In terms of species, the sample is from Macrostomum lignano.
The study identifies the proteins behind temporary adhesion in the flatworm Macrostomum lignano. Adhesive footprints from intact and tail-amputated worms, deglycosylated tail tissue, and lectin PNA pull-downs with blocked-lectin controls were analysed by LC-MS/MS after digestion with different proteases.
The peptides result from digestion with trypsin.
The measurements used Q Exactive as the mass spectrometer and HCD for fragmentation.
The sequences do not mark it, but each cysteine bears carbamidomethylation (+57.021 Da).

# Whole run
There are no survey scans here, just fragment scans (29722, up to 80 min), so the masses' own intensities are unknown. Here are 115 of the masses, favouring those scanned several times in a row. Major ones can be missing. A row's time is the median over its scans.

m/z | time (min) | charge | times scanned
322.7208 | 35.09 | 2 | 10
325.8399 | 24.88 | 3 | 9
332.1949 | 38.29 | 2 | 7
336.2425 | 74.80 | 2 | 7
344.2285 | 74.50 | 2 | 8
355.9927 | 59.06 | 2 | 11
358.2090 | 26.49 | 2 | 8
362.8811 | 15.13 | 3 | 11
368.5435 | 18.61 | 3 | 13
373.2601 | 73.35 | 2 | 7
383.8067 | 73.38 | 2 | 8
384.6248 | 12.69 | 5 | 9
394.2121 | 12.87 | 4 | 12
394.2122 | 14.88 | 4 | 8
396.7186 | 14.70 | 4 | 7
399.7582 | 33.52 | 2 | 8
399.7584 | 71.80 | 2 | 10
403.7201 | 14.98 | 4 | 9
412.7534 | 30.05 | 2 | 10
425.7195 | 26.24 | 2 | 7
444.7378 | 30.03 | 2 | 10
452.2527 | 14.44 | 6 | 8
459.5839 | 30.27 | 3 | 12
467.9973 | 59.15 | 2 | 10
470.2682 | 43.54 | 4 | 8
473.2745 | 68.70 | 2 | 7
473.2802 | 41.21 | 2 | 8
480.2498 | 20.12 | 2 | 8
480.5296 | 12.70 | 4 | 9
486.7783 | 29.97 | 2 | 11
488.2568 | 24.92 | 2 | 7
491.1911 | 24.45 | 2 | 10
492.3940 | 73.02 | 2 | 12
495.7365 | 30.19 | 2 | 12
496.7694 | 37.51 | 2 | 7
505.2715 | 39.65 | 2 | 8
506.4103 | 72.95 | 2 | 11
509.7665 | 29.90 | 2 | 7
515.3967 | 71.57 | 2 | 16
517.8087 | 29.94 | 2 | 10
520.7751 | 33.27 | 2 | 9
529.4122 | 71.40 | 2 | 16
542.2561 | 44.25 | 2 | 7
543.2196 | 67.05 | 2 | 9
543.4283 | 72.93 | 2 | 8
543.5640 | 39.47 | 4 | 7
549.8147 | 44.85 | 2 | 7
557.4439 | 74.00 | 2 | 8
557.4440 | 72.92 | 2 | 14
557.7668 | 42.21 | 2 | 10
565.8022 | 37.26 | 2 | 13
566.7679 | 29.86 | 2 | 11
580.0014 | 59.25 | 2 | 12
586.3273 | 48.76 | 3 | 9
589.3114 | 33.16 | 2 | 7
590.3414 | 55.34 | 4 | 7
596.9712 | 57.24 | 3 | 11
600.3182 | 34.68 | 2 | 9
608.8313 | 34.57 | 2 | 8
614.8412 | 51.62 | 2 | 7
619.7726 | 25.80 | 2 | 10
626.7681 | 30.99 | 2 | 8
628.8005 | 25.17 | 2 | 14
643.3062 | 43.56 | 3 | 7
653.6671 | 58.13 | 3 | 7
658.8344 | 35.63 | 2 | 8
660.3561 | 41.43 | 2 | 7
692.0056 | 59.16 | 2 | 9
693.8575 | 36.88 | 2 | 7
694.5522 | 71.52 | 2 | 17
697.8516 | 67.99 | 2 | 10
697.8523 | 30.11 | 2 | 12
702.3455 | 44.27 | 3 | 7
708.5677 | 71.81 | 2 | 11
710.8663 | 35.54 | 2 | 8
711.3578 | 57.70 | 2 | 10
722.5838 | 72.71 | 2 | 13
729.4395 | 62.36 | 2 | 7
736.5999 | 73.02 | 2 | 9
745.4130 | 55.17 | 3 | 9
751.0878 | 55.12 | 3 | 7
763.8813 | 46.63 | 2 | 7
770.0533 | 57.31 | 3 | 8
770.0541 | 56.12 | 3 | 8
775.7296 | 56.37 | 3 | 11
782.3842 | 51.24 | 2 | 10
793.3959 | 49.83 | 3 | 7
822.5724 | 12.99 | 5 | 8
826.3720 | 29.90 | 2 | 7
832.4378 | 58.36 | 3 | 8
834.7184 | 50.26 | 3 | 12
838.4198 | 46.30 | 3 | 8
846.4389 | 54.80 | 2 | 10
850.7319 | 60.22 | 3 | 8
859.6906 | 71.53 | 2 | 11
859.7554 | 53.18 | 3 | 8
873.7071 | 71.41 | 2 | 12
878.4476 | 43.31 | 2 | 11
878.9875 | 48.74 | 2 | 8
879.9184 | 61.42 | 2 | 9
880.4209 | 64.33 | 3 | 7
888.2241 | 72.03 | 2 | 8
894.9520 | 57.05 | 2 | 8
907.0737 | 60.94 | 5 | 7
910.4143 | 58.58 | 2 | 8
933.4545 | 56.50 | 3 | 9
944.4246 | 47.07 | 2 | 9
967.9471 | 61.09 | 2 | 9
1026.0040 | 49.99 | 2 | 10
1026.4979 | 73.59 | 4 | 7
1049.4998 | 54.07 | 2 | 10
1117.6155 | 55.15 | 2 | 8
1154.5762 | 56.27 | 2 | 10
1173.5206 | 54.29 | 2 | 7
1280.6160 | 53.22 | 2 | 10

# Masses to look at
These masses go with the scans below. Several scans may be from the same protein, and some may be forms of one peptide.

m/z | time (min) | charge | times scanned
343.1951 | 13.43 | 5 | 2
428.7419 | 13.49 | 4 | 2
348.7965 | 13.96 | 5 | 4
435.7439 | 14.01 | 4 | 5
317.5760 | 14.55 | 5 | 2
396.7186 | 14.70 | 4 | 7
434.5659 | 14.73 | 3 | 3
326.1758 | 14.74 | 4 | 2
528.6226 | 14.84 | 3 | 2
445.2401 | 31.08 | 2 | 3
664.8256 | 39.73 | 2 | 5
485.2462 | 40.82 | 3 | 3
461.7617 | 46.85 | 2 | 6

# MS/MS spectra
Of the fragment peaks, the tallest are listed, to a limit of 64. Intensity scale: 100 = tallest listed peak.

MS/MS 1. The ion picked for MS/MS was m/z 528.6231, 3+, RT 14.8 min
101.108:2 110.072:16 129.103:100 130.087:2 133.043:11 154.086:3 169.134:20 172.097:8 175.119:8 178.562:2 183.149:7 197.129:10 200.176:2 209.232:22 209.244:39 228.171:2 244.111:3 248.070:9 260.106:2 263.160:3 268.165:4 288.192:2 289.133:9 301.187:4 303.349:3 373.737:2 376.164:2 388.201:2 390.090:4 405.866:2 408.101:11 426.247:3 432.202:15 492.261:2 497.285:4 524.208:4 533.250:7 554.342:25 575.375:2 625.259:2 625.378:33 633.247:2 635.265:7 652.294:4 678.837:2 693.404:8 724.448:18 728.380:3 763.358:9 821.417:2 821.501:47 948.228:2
Rank 1: KVCSCKPVAPRPGK [0.99]
Explained peaks: y3 at 301.187, y5 at 554.342, y6 at 625.378, y7 at 724.448, y8 at 821.501, y13++ at 728.380, b2 at 228.171, b3 at 388.201, b5 at 635.265, b6 at 763.358, y1-H2O at 129.103, y1-NH3 at 130.087, a1 at 101.108, a2 at 200.176, internal PVA at 268.165, internal SCK at 376.164, internal CSC-H2O at 390.090, internal CSC at 408.101, immonium C(cam) at 133.043

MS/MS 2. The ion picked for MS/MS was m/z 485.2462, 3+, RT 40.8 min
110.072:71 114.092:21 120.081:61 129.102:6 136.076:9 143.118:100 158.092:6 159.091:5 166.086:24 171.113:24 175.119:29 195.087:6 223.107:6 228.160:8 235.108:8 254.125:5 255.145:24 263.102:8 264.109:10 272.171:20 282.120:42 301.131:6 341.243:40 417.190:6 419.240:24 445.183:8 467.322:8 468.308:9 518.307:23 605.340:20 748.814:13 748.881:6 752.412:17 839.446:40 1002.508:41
Rank 1: AVSGHYSFSVFPR [0.99]
Explained peaks: y1 at 175.119, y2 at 272.171, y3 at 419.240, y4 at 518.307, y5 at 605.340, y6 at 752.412, y7 at 839.446, y8 at 1002.508, b2 at 171.113, y1-NH3 at 158.092, y2-NH3 at 255.145, a2 at 143.118, internal GH at 195.087, internal SF at 235.108, internal SGH-H2O at 264.109, internal SGH at 282.120, internal HY at 301.131, internal SGHY at 445.183, immonium H at 110.072, immonium F at 120.081, immonium Y at 136.076

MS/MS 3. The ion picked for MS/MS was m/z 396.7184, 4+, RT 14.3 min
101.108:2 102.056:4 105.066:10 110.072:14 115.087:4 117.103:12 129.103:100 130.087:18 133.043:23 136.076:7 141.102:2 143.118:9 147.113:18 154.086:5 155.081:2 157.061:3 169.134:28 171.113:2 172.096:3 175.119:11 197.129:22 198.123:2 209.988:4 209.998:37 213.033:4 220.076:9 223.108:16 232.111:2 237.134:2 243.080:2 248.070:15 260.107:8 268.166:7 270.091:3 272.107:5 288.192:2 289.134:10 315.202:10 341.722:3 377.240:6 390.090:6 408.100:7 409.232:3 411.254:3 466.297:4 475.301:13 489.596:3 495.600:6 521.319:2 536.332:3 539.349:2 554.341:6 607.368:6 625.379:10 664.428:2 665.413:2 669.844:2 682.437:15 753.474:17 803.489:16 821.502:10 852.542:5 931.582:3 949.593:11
Rank 1: no reliable match

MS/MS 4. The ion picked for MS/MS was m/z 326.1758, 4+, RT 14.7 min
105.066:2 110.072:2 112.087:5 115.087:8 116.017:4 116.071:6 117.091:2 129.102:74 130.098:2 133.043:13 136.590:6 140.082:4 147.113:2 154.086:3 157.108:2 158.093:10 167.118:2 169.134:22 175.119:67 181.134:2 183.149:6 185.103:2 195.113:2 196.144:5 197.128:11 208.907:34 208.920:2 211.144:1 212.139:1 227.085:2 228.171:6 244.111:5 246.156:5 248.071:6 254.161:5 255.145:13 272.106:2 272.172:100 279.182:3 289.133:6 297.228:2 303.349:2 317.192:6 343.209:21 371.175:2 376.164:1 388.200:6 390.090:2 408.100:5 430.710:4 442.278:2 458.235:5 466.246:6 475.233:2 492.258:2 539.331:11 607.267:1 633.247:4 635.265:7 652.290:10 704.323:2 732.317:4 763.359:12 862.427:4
Against scan 1, this peptide measures about 282.17 Da lighter. Recurring here: scan 1's b2, b3, b5 and b6. Shifted by that mass: scan 1's y5 to 272.172 (y2 here), y6 to 343.209 (y3 here), y7 to 442.278 (y4 here), y8 to 539.331 (y5 here).
Rank 1: KVCSCKPVAPR [0.99]
Explained peaks: y1 at 175.119, y2 at 272.172, y2++ at 136.590, y3 at 343.209, y4 at 442.278, y5 at 539.331, b2 at 228.171, b3 at 388.200, b4 at 475.233, b5 at 635.265, b6 at 763.359, b7++ at 430.710, y1-H2O at 157.108, y1-NH3 at 158.093, y2-H2O at 254.161, y2-NH3 at 255.145, b2-NH3 at 211.144, b3-NH3 at 371.175, a5 at 607.267, internal PV-CO at 169.134, internal PV at 197.128, internal CS at 248.071, internal CK at 289.133, internal SCK at 376.164, internal CSC-H2O at 390.090, internal CSC at 408.100, immonium R-NH3 at 112.087, immonium C(cam) at 133.043

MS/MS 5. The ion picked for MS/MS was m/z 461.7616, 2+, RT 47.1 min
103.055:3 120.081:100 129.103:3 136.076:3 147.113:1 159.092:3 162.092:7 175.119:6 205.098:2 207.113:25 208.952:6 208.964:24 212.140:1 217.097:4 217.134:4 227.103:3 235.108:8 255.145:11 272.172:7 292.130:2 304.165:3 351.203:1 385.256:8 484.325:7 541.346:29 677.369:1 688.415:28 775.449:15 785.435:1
Rank 1: FSFGVLPR [0.99]
Explained peaks: y1 at 175.119, y2 at 272.172, y3 at 385.256, y4 at 484.325, y5 at 541.346, y6 at 688.415, y7 at 775.449, b2 at 235.108, y2-NH3 at 255.145, b2-H2O at 217.097, a2 at 207.113, internal FG at 205.098, internal SFG at 292.130, internal FGV at 304.165, immonium F at 120.081

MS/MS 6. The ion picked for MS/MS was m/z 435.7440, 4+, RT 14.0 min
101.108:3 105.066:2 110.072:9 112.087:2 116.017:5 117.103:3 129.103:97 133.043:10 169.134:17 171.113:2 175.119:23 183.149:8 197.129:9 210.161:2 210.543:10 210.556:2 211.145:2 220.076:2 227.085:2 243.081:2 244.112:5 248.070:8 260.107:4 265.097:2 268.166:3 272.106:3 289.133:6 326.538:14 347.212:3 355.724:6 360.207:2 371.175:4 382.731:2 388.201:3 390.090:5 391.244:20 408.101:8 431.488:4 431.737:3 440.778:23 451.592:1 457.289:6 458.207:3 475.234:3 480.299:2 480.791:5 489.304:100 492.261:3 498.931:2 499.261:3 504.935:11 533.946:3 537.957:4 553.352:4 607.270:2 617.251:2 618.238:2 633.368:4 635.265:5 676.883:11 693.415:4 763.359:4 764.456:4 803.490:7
Relative to scan 1, this peptide measures about 156.10 Da heavier. The peaks in common include scan 1's b3, b5 and b6. Shifted by that mass: scan 1's y3 to 457.289 (y4 here).
Rank 1: KVCSCKPVAPRPGKR [0.99]
Explained peaks: y1 at 175.119, y4 at 457.289, y6++ at 355.724, y7++ at 391.244, y8++ at 440.778, y9++ at 489.304, y9+++ at 326.538, y10++ at 553.352, y11++ at 633.368, y12++ at 676.883, y12+++ at 451.592, y13+++ at 504.935, y14+++ at 537.957, b3 at 388.201, b4 at 475.234, b5 at 635.265, b6 at 763.359, y6-NH3 at 693.415, y6-NH3++ at 347.212, y7-NH3 at 764.456, y7-NH3++ at 382.731, y9-NH3++ at 480.791, b2-H2O at 210.161, b2-NH3 at 211.145, b3-NH3 at 371.175, b4-NH3 at 458.207, b5-H2O at 617.251, b5-NH3 at 618.238, a1 at 101.108, a3 at 360.207, a5 at 607.270, p-NH3++++ at 431.488, internal PV-CO at 169.134, internal VA at 171.113, internal PV at 197.129, internal CS-CO at 220.076, internal CS at 248.070, internal VC at 260.107, internal PVA at 268.166, internal CK at 289.133, internal CSC-H2O at 390.090, internal CSC at 408.101, immonium R-NH3 at 112.087, immonium C(cam) at 133.043, p-NH3++++ M+1 at 431.737

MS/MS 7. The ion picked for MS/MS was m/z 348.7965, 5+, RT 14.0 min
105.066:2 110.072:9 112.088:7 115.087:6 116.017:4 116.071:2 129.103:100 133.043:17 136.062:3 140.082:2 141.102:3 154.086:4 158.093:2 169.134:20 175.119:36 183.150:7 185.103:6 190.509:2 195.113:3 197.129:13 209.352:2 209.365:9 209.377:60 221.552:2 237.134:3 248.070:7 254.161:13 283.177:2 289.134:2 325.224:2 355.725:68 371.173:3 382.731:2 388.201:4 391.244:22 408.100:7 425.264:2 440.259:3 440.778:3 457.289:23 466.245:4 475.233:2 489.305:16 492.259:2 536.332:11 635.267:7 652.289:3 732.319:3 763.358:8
Same neutral mass as scan 6, at another charge and at about the same time. Recurring here: scan 6's b5, b6, y1, y4, y6++, y7++, y8++ and y9++.
Rank 1: KVCSCKPVAPRPGKR [0.99]
Explained peaks: y1 at 175.119, y4 at 457.289, y6++ at 355.725, y7++ at 391.244, y8++ at 440.778, y9++ at 489.305, b3 at 388.201, b4 at 475.233, b5 at 635.267, b6 at 763.358, y1-NH3 at 158.093, y4-NH3 at 440.259, y7-NH3++ at 382.731, b3-NH3 at 371.173, internal PGK at 283.177, internal KPV at 325.224, internal CSC at 408.100, internal PRPGK at 536.332, immonium R-NH3 at 112.088, immonium C(cam) at 133.043

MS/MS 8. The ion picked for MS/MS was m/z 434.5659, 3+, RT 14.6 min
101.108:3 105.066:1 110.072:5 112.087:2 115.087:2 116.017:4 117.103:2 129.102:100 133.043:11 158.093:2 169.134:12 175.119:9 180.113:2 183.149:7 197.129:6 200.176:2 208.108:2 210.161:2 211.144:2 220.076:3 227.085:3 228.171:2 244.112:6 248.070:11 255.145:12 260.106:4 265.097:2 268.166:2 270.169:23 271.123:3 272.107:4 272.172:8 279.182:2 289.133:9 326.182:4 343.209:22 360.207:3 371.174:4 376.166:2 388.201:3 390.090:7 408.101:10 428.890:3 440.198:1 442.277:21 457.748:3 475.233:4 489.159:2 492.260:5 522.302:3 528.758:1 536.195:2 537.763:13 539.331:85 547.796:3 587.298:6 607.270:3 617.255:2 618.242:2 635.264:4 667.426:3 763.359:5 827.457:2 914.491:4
Same neutral mass as scan 4, in a different charge state and at about the same time. Recurring here: that scan's b4, b5, b6, y1, y2, y3, y4 and y5.
Rank 1: KVCSCKPVAPR [0.99]
Explained peaks: y1 at 175.119, y2 at 272.172, y3 at 343.209, y4 at 442.277, y5 at 539.331, y5++ at 270.169, y6 at 667.426, y7 at 827.457, y8 at 914.491, y8++ at 457.748, y9++ at 537.763, y10++ at 587.298, b2 at 228.171, b3 at 388.201, b4 at 475.233, b5 at 635.264, b6 at 763.359, y1-NH3 at 158.093, y2-NH3 at 255.145, y3-NH3 at 326.182, y5-NH3 at 522.302, y9-H2O++ at 528.758, b2-H2O at 210.161, b2-NH3 at 211.144, b3-NH3 at 371.174, b5-H2O at 617.255, b5-NH3 at 618.242, a1 at 101.108, a2 at 200.176, a3 at 360.207, a5 at 607.270, p-NH3+++ at 428.890, internal PV-CO at 169.134, internal PV at 197.129, internal CS-CO at 220.076, internal CS at 248.070, internal VC at 260.106, internal PVA at 268.166, internal CK at 289.133, internal SCK at 376.166, internal CSC-H2O at 390.090, internal CSC at 408.101, internal CSCK at 536.195, immonium R-NH3 at 112.087, immonium C(cam) at 133.043

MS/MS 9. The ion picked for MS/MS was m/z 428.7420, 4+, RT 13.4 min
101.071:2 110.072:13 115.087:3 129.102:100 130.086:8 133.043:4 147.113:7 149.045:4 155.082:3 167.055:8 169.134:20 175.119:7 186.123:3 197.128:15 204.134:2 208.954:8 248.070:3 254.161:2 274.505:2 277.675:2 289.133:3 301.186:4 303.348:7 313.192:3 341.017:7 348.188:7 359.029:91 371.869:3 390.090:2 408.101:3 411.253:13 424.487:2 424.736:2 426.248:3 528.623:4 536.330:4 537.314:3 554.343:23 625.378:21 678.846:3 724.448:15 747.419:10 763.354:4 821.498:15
Relative to scan 1, this peptide measures about 128.09 Da heavier. Recurring here: that scan's y3, y5, y6, y7 and y8. Shifted by that mass: that scan's b5 to 763.354 (b6 here).
Rank 1: KKVCSCKPVAPRPGK [0.99]
Explained peaks: y1 at 147.113, y2 at 204.134, y3 at 301.186, y5 at 554.343, y5++ at 277.675, y6 at 625.378, y6++ at 313.192, y7 at 724.448, y8 at 821.498, y8++ at 411.253, y8+++ at 274.505, y12++ at 678.846, y14+++ at 528.623, b2++ at 129.102, b6 at 763.354, y1-NH3 at 130.086, y2-H2O at 186.123, y5-NH3 at 537.314, p-NH3++++ at 424.487, internal PG at 155.082, internal PV-CO at 169.134, internal PV at 197.128, internal CS at 248.070, internal PR at 254.161, internal CK at 289.133, internal CSC-H2O at 390.090, internal CSC at 408.101, immonium C(cam) at 133.043, p-NH3++++ M+1 at 424.736

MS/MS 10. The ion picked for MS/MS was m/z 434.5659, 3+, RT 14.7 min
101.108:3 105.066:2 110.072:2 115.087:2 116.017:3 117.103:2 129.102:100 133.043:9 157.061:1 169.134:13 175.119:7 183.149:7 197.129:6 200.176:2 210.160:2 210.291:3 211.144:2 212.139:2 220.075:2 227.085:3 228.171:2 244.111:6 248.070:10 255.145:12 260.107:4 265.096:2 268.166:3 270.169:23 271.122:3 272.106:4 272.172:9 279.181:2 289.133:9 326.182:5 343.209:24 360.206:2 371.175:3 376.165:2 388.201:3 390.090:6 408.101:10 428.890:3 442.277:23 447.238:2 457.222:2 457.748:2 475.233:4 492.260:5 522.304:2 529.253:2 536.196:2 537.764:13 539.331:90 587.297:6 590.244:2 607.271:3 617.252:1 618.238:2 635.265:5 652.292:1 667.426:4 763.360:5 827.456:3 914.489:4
The same precursor as scan 8 and at about the same time. Recurring here: scan 8's y5, y5++, y6, y7, y8, y8++, y9++ and y10++.
Rank 1: KVCSCKPVAPR [0.99]
Explained peaks: y1 at 175.119, y2 at 272.172, y3 at 343.209, y4 at 442.277, y5 at 539.331, y5++ at 270.169, y6 at 667.426, y7 at 827.456, y8 at 914.489, y8++ at 457.748, y9++ at 537.764, y10++ at 587.297, b2 at 228.171, b3 at 388.201, b4 at 475.233, b5 at 635.265, b6 at 763.360, y2-NH3 at 255.145, y3-NH3 at 326.182, y5-NH3 at 522.304, y9-NH3++ at 529.253, b2-H2O at 210.160, b2-NH3 at 211.144, b3-NH3 at 371.175, b4-H2O at 457.222, b5-H2O at 617.252, b5-NH3 at 618.238, a1 at 101.108, a2 at 200.176, a3 at 360.206, a4 at 447.238, a5 at 607.271, p-NH3+++ at 428.890, internal PV-CO at 169.134, internal PV at 197.129, internal CS-CO at 220.075, internal CS at 248.070, internal VC at 260.107, internal PVA at 268.166, internal CK at 289.133, internal SCK at 376.165, internal CSC-H2O at 390.090, internal CSC at 408.101, internal CSCK at 536.196, immonium C(cam) at 133.043

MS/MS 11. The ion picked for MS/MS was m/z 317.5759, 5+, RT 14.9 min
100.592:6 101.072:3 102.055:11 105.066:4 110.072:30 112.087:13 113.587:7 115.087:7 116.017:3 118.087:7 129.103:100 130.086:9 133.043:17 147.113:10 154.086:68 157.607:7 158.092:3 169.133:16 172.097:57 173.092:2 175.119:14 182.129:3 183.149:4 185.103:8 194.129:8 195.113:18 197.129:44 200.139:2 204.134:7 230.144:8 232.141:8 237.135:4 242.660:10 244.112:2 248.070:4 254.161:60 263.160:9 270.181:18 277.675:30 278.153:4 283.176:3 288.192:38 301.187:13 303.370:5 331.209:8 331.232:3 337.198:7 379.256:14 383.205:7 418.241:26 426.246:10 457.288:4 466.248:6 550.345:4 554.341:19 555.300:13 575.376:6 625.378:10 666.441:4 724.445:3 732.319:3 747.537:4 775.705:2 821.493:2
Same neutral mass as scan 1, at another charge and at about the same time. The peaks in common include scan 1's y3, y5, y6, y7 and y8.
Rank 1: KVCSCKPVAPRPGK [0.90]
Explained peaks: y1 at 147.113, y2 at 204.134, y3 at 301.187, y4 at 457.288, y5 at 554.341, y5++ at 277.675, y6 at 625.378, y7 at 724.445, y8 at 821.493, y1-H2O at 129.103, y1-NH3 at 130.086, y3-H2O at 283.176, immonium R-NH3 at 112.087, immonium C(cam) at 133.043

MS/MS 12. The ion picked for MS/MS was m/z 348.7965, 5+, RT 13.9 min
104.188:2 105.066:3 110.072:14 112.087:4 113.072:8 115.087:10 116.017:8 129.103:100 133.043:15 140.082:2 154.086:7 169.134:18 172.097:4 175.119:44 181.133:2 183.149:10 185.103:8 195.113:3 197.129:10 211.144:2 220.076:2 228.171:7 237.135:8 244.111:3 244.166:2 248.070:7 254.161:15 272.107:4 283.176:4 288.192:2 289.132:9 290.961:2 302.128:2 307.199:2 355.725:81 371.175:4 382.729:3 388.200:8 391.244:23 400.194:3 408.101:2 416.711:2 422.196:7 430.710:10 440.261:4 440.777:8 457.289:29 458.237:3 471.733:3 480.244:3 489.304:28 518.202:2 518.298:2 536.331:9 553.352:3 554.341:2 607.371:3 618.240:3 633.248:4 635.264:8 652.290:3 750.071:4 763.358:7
The same precursor as scan 7 and at about the same time. Recurring here: scan 7's b5, b6, y1, y4, y6++, y7++, y8++ and y9++.
Rank 1: KVCSCKPVAPRPGKR [0.99]
Explained peaks: y1 at 175.119, y4 at 457.289, y5++ at 307.199, y6++ at 355.725, y7++ at 391.244, y8++ at 440.777, y9++ at 489.304, y10++ at 553.352, b2 at 228.171, b3 at 388.200, b5 at 635.264, b6 at 763.358, b7++ at 430.710, b8++ at 480.244, y4-NH3 at 440.261, y7-NH3++ at 382.729, b2-NH3 at 211.144, b3-NH3 at 371.175, b5-NH3 at 618.240, b7-NH3++ at 422.196, b8-NH3++ at 471.733, internal PV-CO at 169.134, internal PV at 197.129, internal CS-CO at 220.076, internal CS at 248.070, internal PR at 254.161, internal PGK at 283.176, internal CK at 289.132, internal CSC at 408.101, internal PRPGK at 536.331, immonium R-NH3 at 112.087, immonium C(cam) at 133.043

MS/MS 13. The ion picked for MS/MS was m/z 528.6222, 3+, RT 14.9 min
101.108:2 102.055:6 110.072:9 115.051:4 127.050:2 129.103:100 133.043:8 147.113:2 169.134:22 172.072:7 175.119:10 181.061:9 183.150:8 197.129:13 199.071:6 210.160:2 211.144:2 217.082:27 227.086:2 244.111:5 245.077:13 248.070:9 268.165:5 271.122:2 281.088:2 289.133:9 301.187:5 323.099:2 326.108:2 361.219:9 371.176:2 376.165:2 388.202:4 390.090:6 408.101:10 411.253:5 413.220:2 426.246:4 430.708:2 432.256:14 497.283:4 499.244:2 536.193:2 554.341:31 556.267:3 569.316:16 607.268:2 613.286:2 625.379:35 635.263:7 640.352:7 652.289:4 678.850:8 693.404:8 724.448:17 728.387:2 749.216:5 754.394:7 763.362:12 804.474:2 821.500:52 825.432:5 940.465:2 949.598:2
Same neutral mass as scan 11, at another charge and at about the same time. Shared peaks include scan 11's y1, y3, y5, y6, y7 and y8.
Rank 1: KVCSCKPVAPRPGK [0.99]
Explained peaks: y1 at 147.113, y3 at 301.187, y5 at 554.341, y6 at 625.379, y7 at 724.448, y8 at 821.500, y8++ at 411.253, y9 at 949.598, y12++ at 678.850, y13++ at 728.387, b3 at 388.202, b5 at 635.263, b6 at 763.362, b7++ at 430.708, y1-H2O at 129.103, y8-NH3 at 804.474, b2-H2O at 210.160, b2-NH3 at 211.144, b3-NH3 at 371.176, a1 at 101.108, a5 at 607.268, internal PVA at 268.165, internal SCK at 376.165, internal CSC-H2O at 390.090, internal CSC at 408.101, internal CSCK at 536.193, immonium C(cam) at 133.043
Probable co-eluting peptide: DENGGGGGDANAHASVR/3 at m/z 528.57, with y1 at 175.119, b2 at 245.077, y3 at 361.219, y4 at 432.256, y5 at 569.316, y6 at 640.352, y7 at 754.394, y8 at 825.432, y9 at 940.465

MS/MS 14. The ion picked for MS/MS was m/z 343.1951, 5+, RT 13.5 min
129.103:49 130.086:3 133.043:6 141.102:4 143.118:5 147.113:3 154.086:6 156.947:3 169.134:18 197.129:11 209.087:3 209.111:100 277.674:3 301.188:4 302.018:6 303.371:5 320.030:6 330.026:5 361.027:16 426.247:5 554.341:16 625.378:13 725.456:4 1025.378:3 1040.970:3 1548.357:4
The same neutral mass as scan 9, in a different charge state and at about the same time. Shared peaks include that scan's b2++, y1, y3, y5, y5++ and y6.
Rank 1: KKVCSCKPVAPRPGK [0.90]
Explained peaks: y1 at 147.113, y3 at 301.188, y5 at 554.341, y5++ at 277.674, y6 at 625.378, b2++ at 129.103, y1-NH3 at 130.086, immonium C(cam) at 133.043

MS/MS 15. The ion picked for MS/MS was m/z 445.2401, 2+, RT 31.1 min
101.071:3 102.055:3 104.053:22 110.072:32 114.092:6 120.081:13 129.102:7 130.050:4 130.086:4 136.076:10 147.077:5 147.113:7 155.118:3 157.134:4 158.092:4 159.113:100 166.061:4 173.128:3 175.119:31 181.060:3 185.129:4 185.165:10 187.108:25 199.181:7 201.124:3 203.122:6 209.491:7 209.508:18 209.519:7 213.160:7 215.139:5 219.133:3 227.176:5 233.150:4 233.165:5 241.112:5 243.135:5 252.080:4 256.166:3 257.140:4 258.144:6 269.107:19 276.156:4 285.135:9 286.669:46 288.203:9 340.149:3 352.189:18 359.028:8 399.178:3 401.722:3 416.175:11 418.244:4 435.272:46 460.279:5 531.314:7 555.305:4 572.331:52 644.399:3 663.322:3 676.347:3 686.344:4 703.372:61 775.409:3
Rank 1: SVMHFIR [0.99]
Explained peaks: y1 at 175.119, y2 at 288.203, y3 at 435.272, y4 at 572.331, y4++ at 286.669, y5 at 703.372, y5++ at 352.189, y6++ at 401.722, b2 at 187.108, y1-NH3 at 158.092, y3-NH3 at 418.244, y4-NH3 at 555.305, y5-NH3 at 686.344, a2 at 159.113, internal MH-CO at 241.112, internal HF-CO at 257.140, internal MH at 269.107, internal HF at 285.135, internal MHF at 416.175, immonium M at 104.053, immonium H at 110.072, immonium F at 120.081

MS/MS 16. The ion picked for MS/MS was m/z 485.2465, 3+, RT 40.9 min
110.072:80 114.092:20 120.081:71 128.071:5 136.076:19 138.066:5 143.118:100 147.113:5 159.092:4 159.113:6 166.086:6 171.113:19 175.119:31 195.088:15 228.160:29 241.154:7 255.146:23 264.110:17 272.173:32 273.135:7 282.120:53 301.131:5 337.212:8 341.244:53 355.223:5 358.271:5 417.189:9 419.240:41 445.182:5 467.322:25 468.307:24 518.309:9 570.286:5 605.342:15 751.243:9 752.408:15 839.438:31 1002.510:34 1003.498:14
The same precursor as scan 2 and at about the same time. Recurring here: scan 2's y1, y2, y3, y4, y5, y6, y7 and y8.
Rank 1: AVSGHYSFSVFPR [0.99]
Explained peaks: y1 at 175.119, y2 at 272.173, y3 at 419.240, y4 at 518.309, y5 at 605.342, y6 at 752.408, y7 at 839.438, y8 at 1002.510, y9++ at 570.286, b2 at 171.113, y2-NH3 at 255.146, a2 at 143.118, internal GH at 195.088, internal SGH-H2O at 264.110, internal HY-CO at 273.135, internal SGH at 282.120, internal HY at 301.131, internal SGHY at 445.182, immonium H at 110.072, immonium F at 120.081, immonium Y at 136.076

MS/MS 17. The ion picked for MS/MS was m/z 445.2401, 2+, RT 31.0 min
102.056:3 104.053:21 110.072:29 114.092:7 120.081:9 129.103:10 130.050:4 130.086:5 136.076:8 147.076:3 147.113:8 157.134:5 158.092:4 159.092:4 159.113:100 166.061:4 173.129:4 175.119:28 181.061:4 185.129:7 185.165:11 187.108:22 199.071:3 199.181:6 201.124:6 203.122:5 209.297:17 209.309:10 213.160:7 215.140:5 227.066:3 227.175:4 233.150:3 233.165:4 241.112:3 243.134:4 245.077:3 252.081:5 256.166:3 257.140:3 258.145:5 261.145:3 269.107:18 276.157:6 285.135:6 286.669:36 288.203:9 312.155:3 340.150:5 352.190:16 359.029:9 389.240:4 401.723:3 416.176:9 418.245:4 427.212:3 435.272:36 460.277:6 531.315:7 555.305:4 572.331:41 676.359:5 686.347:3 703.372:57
The same precursor as scan 15 and at about the same time. The peaks in common include that scan's y1, y2, y3, y4, y4++, y5, y5++ and y6++.
Rank 1: SVMHFIR [0.99]
Explained peaks: y1 at 175.119, y2 at 288.203, y3 at 435.272, y4 at 572.331, y4++ at 286.669, y5 at 703.372, y5++ at 352.190, y6++ at 401.723, b2 at 187.108, y1-NH3 at 158.092, y3-NH3 at 418.245, y4-NH3 at 555.305, y5-NH3 at 686.347, a2 at 159.113, internal MH-CO at 241.112, internal HF-CO at 257.140, internal MH at 269.107, internal HF at 285.135, internal MHF at 416.176, immonium M at 104.053, immonium H at 110.072, immonium F at 120.081

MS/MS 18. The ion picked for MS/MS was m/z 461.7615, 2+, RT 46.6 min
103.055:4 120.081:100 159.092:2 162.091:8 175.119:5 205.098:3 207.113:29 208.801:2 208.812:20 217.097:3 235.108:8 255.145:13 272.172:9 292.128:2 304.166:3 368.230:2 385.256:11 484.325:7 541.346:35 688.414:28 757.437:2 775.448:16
The same precursor as scan 5. The peaks in common include scan 5's b2, y1, y2, y3, y4, y5, y6 and y7.
Rank 1: FSFGVLPR [0.99]
Explained peaks: y1 at 175.119, y2 at 272.172, y3 at 385.256, y4 at 484.325, y5 at 541.346, y6 at 688.414, y7 at 775.448, b2 at 235.108, y2-NH3 at 255.145, y3-NH3 at 368.230, y7-H2O at 757.437, b2-H2O at 217.097, a2 at 207.113, internal FG at 205.098, internal SFG at 292.128, internal FGV at 304.166, immonium F at 120.081

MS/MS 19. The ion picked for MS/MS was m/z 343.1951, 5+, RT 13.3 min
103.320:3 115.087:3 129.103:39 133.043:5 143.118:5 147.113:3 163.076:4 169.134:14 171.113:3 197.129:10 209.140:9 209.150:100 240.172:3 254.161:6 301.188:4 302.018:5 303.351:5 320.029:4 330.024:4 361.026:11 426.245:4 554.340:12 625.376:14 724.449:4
The same precursor as scan 14 and at about the same time. Shared peaks include scan 14's b2++, y1, y3, y5 and y6.
Rank 1: KKVCSCKPVAPRPGK [0.90]
Explained peaks: y1 at 147.113, y3 at 301.188, y5 at 554.340, y6 at 625.376, y7 at 724.449, b2++ at 129.103, b2-NH3 at 240.172, immonium C(cam) at 133.043

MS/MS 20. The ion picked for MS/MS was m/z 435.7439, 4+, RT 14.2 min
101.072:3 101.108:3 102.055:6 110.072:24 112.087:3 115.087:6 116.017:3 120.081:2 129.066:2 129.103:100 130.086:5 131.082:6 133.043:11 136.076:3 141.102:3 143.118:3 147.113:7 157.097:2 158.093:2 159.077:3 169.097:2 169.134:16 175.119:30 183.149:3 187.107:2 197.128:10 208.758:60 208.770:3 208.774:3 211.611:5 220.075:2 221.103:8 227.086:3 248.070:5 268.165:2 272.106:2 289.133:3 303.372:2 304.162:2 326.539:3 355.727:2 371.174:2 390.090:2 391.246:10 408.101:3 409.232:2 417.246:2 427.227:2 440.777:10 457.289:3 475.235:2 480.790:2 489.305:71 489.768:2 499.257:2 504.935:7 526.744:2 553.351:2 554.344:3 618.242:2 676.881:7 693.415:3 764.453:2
The same neutral mass as scan 7, at another charge and at about the same time. Shared peaks include that scan's b4, y1, y4, y6++, y7++, y8++ and y9++.
Rank 1: KVCSCKPVAPRPGKR [0.99]
Explained peaks: y1 at 175.119, y4 at 457.289, y6++ at 355.727, y7++ at 391.246, y8++ at 440.777, y9++ at 489.305, y9+++ at 326.539, y10++ at 553.351, y12++ at 676.881, y13+++ at 504.935, b4 at 475.235, y1-NH3 at 158.093, y6-NH3 at 693.415, y7-NH3 at 764.453, y9-NH3++ at 480.790, b3-NH3 at 371.174, b5-NH3 at 618.242, a1 at 101.108, internal PVA at 268.165, internal CSC-H2O at 390.090, internal CSC at 408.101, immonium R-NH3 at 112.087, immonium C(cam) at 133.043

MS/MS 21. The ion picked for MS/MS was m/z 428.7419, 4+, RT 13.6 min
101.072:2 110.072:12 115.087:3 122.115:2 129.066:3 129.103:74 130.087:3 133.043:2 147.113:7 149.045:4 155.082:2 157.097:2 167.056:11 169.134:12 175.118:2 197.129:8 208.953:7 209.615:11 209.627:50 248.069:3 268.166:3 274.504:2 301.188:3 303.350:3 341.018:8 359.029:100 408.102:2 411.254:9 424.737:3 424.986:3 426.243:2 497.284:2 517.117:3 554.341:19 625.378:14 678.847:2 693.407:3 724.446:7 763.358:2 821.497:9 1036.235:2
Same precursor as scan 9 and at about the same time. Recurring here: scan 9's y3, y5, y6, y7, y8, y8++, y8+++ and y12++.
Rank 1: KKVCSCKPVAPRPGK [0.99]
Explained peaks: y1 at 147.113, y3 at 301.188, y5 at 554.341, y6 at 625.378, y7 at 724.446, y8 at 821.497, y8++ at 411.254, y8+++ at 274.504, y12++ at 678.847, b2++ at 129.103, b6 at 763.358, y1-NH3 at 130.087, internal PVA at 268.166, internal CSC at 408.102, immonium C(cam) at 133.043

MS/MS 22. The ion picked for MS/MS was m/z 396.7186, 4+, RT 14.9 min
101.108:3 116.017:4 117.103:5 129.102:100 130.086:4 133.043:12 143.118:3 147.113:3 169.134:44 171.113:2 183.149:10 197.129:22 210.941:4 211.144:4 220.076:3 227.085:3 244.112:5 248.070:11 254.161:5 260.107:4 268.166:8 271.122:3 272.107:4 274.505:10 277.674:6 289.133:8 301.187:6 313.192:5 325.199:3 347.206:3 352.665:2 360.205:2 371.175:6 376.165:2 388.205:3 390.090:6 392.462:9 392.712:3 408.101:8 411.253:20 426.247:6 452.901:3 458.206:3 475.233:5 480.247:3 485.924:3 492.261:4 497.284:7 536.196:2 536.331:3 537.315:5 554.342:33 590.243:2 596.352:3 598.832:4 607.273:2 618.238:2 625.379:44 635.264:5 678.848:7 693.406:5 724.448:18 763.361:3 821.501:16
The same neutral mass as scan 13, in a different charge state and at about the same time. The peaks in common include scan 13's y1, y3, y5, y6, y7, y8, y8++ and y12++.
Rank 1: KVCSCKPVAPRPGK [0.99]
Explained peaks: y1 at 147.113, y3 at 301.187, y5 at 554.342, y5++ at 277.674, y6 at 625.379, y6++ at 313.192, y7 at 724.448, y8 at 821.501, y8++ at 411.253, y8+++ at 274.505, y11++ at 598.832, y12++ at 678.848, y12+++ at 452.901, y13+++ at 485.924, b3 at 388.205, b4 at 475.233, b5 at 635.264, b6 at 763.361, b8++ at 480.247, y1-H2O at 129.102, y1-NH3 at 130.086, y5-NH3 at 537.315, b2-NH3 at 211.144, b3-NH3 at 371.175, b4-NH3 at 458.206, b5-NH3 at 618.238, a1 at 101.108, a3 at 360.205, a5 at 607.273, p-NH3++++ at 392.462, internal VA-CO at 143.118, internal PV-CO at 169.134, internal VA at 171.113, internal PV at 197.129, internal CS-CO at 220.076, internal CS at 248.070, internal PR at 254.161, internal VC at 260.107, internal PVA at 268.166, internal CK at 289.133, internal APR at 325.199, internal SCK at 376.165, internal CSC-H2O at 390.090, internal CSC at 408.101, internal CSCK at 536.196, immonium C(cam) at 133.043, p-NH3++++ M+1 at 392.712

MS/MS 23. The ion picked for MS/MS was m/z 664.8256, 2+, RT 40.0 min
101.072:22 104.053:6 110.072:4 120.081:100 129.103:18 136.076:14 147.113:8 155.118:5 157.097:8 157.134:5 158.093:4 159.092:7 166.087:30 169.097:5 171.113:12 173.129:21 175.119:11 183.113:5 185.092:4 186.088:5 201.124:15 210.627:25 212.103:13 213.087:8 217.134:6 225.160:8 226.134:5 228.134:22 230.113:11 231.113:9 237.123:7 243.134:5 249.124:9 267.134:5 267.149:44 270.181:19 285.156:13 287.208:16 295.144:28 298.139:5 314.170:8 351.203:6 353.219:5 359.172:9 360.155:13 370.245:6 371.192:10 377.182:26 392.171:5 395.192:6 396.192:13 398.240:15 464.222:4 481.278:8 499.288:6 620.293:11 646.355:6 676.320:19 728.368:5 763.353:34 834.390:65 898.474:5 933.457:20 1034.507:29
Rank 1: FFTVASGNLCGR [0.99]
Explained peaks: y1 at 175.119, y3 at 392.171, y6 at 676.320, y7 at 763.353, y8 at 834.390, y9 at 933.457, y10 at 1034.507, b2 at 295.144, b3 at 396.192, y1-NH3 at 158.093, a2 at 267.149, internal VA at 171.113, internal TV-CO at 173.129, internal TV-H2O at 183.113, internal TV at 201.124, internal NL at 228.134, internal FT-H2O at 231.113, internal FT at 249.124, internal GNL at 285.156, immonium F at 120.081

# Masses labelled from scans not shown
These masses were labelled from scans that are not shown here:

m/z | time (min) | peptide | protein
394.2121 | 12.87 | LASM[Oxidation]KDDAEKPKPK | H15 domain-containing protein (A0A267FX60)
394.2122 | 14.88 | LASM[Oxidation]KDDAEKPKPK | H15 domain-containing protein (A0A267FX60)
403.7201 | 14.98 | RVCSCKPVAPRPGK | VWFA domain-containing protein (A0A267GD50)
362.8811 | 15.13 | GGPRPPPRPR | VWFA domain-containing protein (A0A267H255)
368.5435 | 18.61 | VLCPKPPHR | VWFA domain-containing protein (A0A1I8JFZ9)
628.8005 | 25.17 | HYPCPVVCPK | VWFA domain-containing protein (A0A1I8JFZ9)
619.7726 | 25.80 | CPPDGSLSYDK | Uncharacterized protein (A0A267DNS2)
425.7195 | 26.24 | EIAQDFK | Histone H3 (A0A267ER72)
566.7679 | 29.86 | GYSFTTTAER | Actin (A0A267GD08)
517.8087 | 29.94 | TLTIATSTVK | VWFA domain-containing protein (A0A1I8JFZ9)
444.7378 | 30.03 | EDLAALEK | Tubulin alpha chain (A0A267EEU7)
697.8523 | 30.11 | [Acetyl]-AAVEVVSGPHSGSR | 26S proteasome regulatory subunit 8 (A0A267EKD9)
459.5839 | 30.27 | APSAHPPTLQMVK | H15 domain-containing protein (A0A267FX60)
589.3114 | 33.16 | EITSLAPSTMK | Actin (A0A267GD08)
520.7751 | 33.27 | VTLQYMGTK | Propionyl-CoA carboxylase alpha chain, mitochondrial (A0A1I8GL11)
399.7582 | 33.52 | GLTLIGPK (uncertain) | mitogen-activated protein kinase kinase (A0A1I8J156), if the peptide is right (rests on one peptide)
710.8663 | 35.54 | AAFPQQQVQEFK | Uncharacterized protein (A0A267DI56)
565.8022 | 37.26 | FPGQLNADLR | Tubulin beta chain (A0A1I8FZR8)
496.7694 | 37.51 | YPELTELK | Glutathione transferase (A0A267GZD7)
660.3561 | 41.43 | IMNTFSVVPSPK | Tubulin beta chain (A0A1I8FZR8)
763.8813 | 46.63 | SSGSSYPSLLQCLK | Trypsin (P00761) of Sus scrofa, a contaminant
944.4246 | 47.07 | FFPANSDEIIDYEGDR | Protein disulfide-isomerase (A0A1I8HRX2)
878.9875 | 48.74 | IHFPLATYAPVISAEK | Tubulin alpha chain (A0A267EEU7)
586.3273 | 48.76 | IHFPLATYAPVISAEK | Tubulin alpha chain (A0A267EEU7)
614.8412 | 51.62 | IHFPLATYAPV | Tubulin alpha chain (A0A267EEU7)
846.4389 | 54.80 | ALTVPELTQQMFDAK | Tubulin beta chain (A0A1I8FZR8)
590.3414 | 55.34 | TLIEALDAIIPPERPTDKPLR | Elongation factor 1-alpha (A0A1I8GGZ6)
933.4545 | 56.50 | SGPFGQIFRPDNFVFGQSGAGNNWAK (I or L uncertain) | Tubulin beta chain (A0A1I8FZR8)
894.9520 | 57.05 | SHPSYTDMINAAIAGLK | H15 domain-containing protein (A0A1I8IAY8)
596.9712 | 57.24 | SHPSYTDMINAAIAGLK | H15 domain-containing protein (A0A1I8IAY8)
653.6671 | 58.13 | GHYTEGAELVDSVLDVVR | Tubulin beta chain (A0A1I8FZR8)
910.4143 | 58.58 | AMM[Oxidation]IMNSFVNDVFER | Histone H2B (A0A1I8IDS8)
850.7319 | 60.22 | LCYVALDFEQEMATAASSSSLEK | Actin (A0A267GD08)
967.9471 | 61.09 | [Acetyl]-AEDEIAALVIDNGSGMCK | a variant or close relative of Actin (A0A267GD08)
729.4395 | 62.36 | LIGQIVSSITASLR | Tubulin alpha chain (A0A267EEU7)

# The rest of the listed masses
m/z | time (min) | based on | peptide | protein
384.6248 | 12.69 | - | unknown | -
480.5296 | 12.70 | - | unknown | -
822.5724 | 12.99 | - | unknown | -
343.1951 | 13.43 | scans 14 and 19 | KKVCSCKPVAPRPGK | VWFA domain-containing protein (A0A267GD50)
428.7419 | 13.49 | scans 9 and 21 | KKVCSCKPVAPRPGK | VWFA domain-containing protein (A0A267GD50)
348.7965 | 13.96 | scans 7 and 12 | KVCSCKPVAPRPGKR | VWFA domain-containing protein (A0A267GD50)
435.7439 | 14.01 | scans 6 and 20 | KVCSCKPVAPRPGKR | VWFA domain-containing protein (A0A267GD50)
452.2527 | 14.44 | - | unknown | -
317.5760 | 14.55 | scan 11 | KVCSCKPVAPRPGK | VWFA domain-containing protein (A0A267GD50)
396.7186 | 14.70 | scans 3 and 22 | KVCSCKPVAPRPGK | VWFA domain-containing protein (A0A267GD50)
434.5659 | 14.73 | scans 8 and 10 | KVCSCKPVAPR | VWFA domain-containing protein (A0A267GD50)
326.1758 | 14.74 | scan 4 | KVCSCKPVAPR | VWFA domain-containing protein (A0A267GD50)
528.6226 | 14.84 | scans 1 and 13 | KVCSCKPVAPRPGK | VWFA domain-containing protein (A0A267GD50)
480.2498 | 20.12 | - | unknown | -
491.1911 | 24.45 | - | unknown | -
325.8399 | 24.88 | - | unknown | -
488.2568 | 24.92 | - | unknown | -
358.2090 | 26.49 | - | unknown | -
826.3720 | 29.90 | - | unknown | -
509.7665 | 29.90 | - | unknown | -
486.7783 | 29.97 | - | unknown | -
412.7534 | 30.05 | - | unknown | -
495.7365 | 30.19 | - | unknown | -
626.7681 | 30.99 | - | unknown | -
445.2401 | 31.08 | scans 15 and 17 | SVMHFIR | VWFA domain-containing protein (A0A267GD50)
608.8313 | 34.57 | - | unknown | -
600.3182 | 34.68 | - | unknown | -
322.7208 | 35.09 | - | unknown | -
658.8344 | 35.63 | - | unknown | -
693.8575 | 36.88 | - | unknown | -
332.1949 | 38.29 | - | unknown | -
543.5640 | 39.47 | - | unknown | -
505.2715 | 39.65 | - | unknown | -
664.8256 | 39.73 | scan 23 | FFTVASGNLCGR | VWFA domain-containing protein (A0A267GD50)
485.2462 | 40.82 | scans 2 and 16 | AVSGHYSFSVFPR | VWFA domain-containing protein (A0A267GD50)
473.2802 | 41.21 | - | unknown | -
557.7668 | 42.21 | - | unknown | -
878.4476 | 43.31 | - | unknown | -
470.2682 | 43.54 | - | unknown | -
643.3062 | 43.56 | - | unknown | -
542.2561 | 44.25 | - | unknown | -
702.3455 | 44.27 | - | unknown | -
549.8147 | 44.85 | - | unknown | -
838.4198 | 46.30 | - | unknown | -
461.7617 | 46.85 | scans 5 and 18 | FSFGVLPR | VWFA domain-containing protein (A0A267GD50)
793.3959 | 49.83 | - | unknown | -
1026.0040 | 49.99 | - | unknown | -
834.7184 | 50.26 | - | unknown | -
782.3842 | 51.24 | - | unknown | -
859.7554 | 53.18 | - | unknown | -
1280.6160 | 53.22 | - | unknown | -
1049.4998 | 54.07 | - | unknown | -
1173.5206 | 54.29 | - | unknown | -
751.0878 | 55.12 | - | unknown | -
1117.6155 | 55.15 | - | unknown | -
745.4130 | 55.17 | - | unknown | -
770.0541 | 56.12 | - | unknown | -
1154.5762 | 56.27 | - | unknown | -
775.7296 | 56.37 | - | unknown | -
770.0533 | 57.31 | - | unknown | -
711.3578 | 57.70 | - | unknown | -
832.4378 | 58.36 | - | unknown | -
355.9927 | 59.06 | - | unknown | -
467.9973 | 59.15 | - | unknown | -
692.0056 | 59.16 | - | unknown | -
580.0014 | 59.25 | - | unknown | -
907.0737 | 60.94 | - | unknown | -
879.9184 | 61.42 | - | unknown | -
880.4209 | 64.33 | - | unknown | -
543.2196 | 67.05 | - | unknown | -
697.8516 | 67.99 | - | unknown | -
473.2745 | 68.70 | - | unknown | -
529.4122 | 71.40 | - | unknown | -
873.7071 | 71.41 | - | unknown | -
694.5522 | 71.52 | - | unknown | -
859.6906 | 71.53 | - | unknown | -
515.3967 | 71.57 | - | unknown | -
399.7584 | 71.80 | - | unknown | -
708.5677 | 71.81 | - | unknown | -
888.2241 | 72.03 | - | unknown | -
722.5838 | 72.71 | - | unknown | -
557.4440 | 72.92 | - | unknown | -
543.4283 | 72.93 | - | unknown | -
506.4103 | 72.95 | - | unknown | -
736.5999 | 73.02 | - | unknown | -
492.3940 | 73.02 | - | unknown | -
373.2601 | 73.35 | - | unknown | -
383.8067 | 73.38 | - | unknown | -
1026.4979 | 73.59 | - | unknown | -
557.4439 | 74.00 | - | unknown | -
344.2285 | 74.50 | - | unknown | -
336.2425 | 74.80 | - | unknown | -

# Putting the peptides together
- Scans 1, 2, 4, 5, 6, 7, 8, 9, 10, 11, 12, 13, 14, 15, 16, 17, 18, 19, 20, 21, 22 and 23: 8 peptides of VWFA domain-containing protein (BOX15_Mlig028212g1, A0A267GD50). These scans cover residues 175-186, 212-218, 220-232, 281-295, 468-475 and 544-558 of its 1691 residues.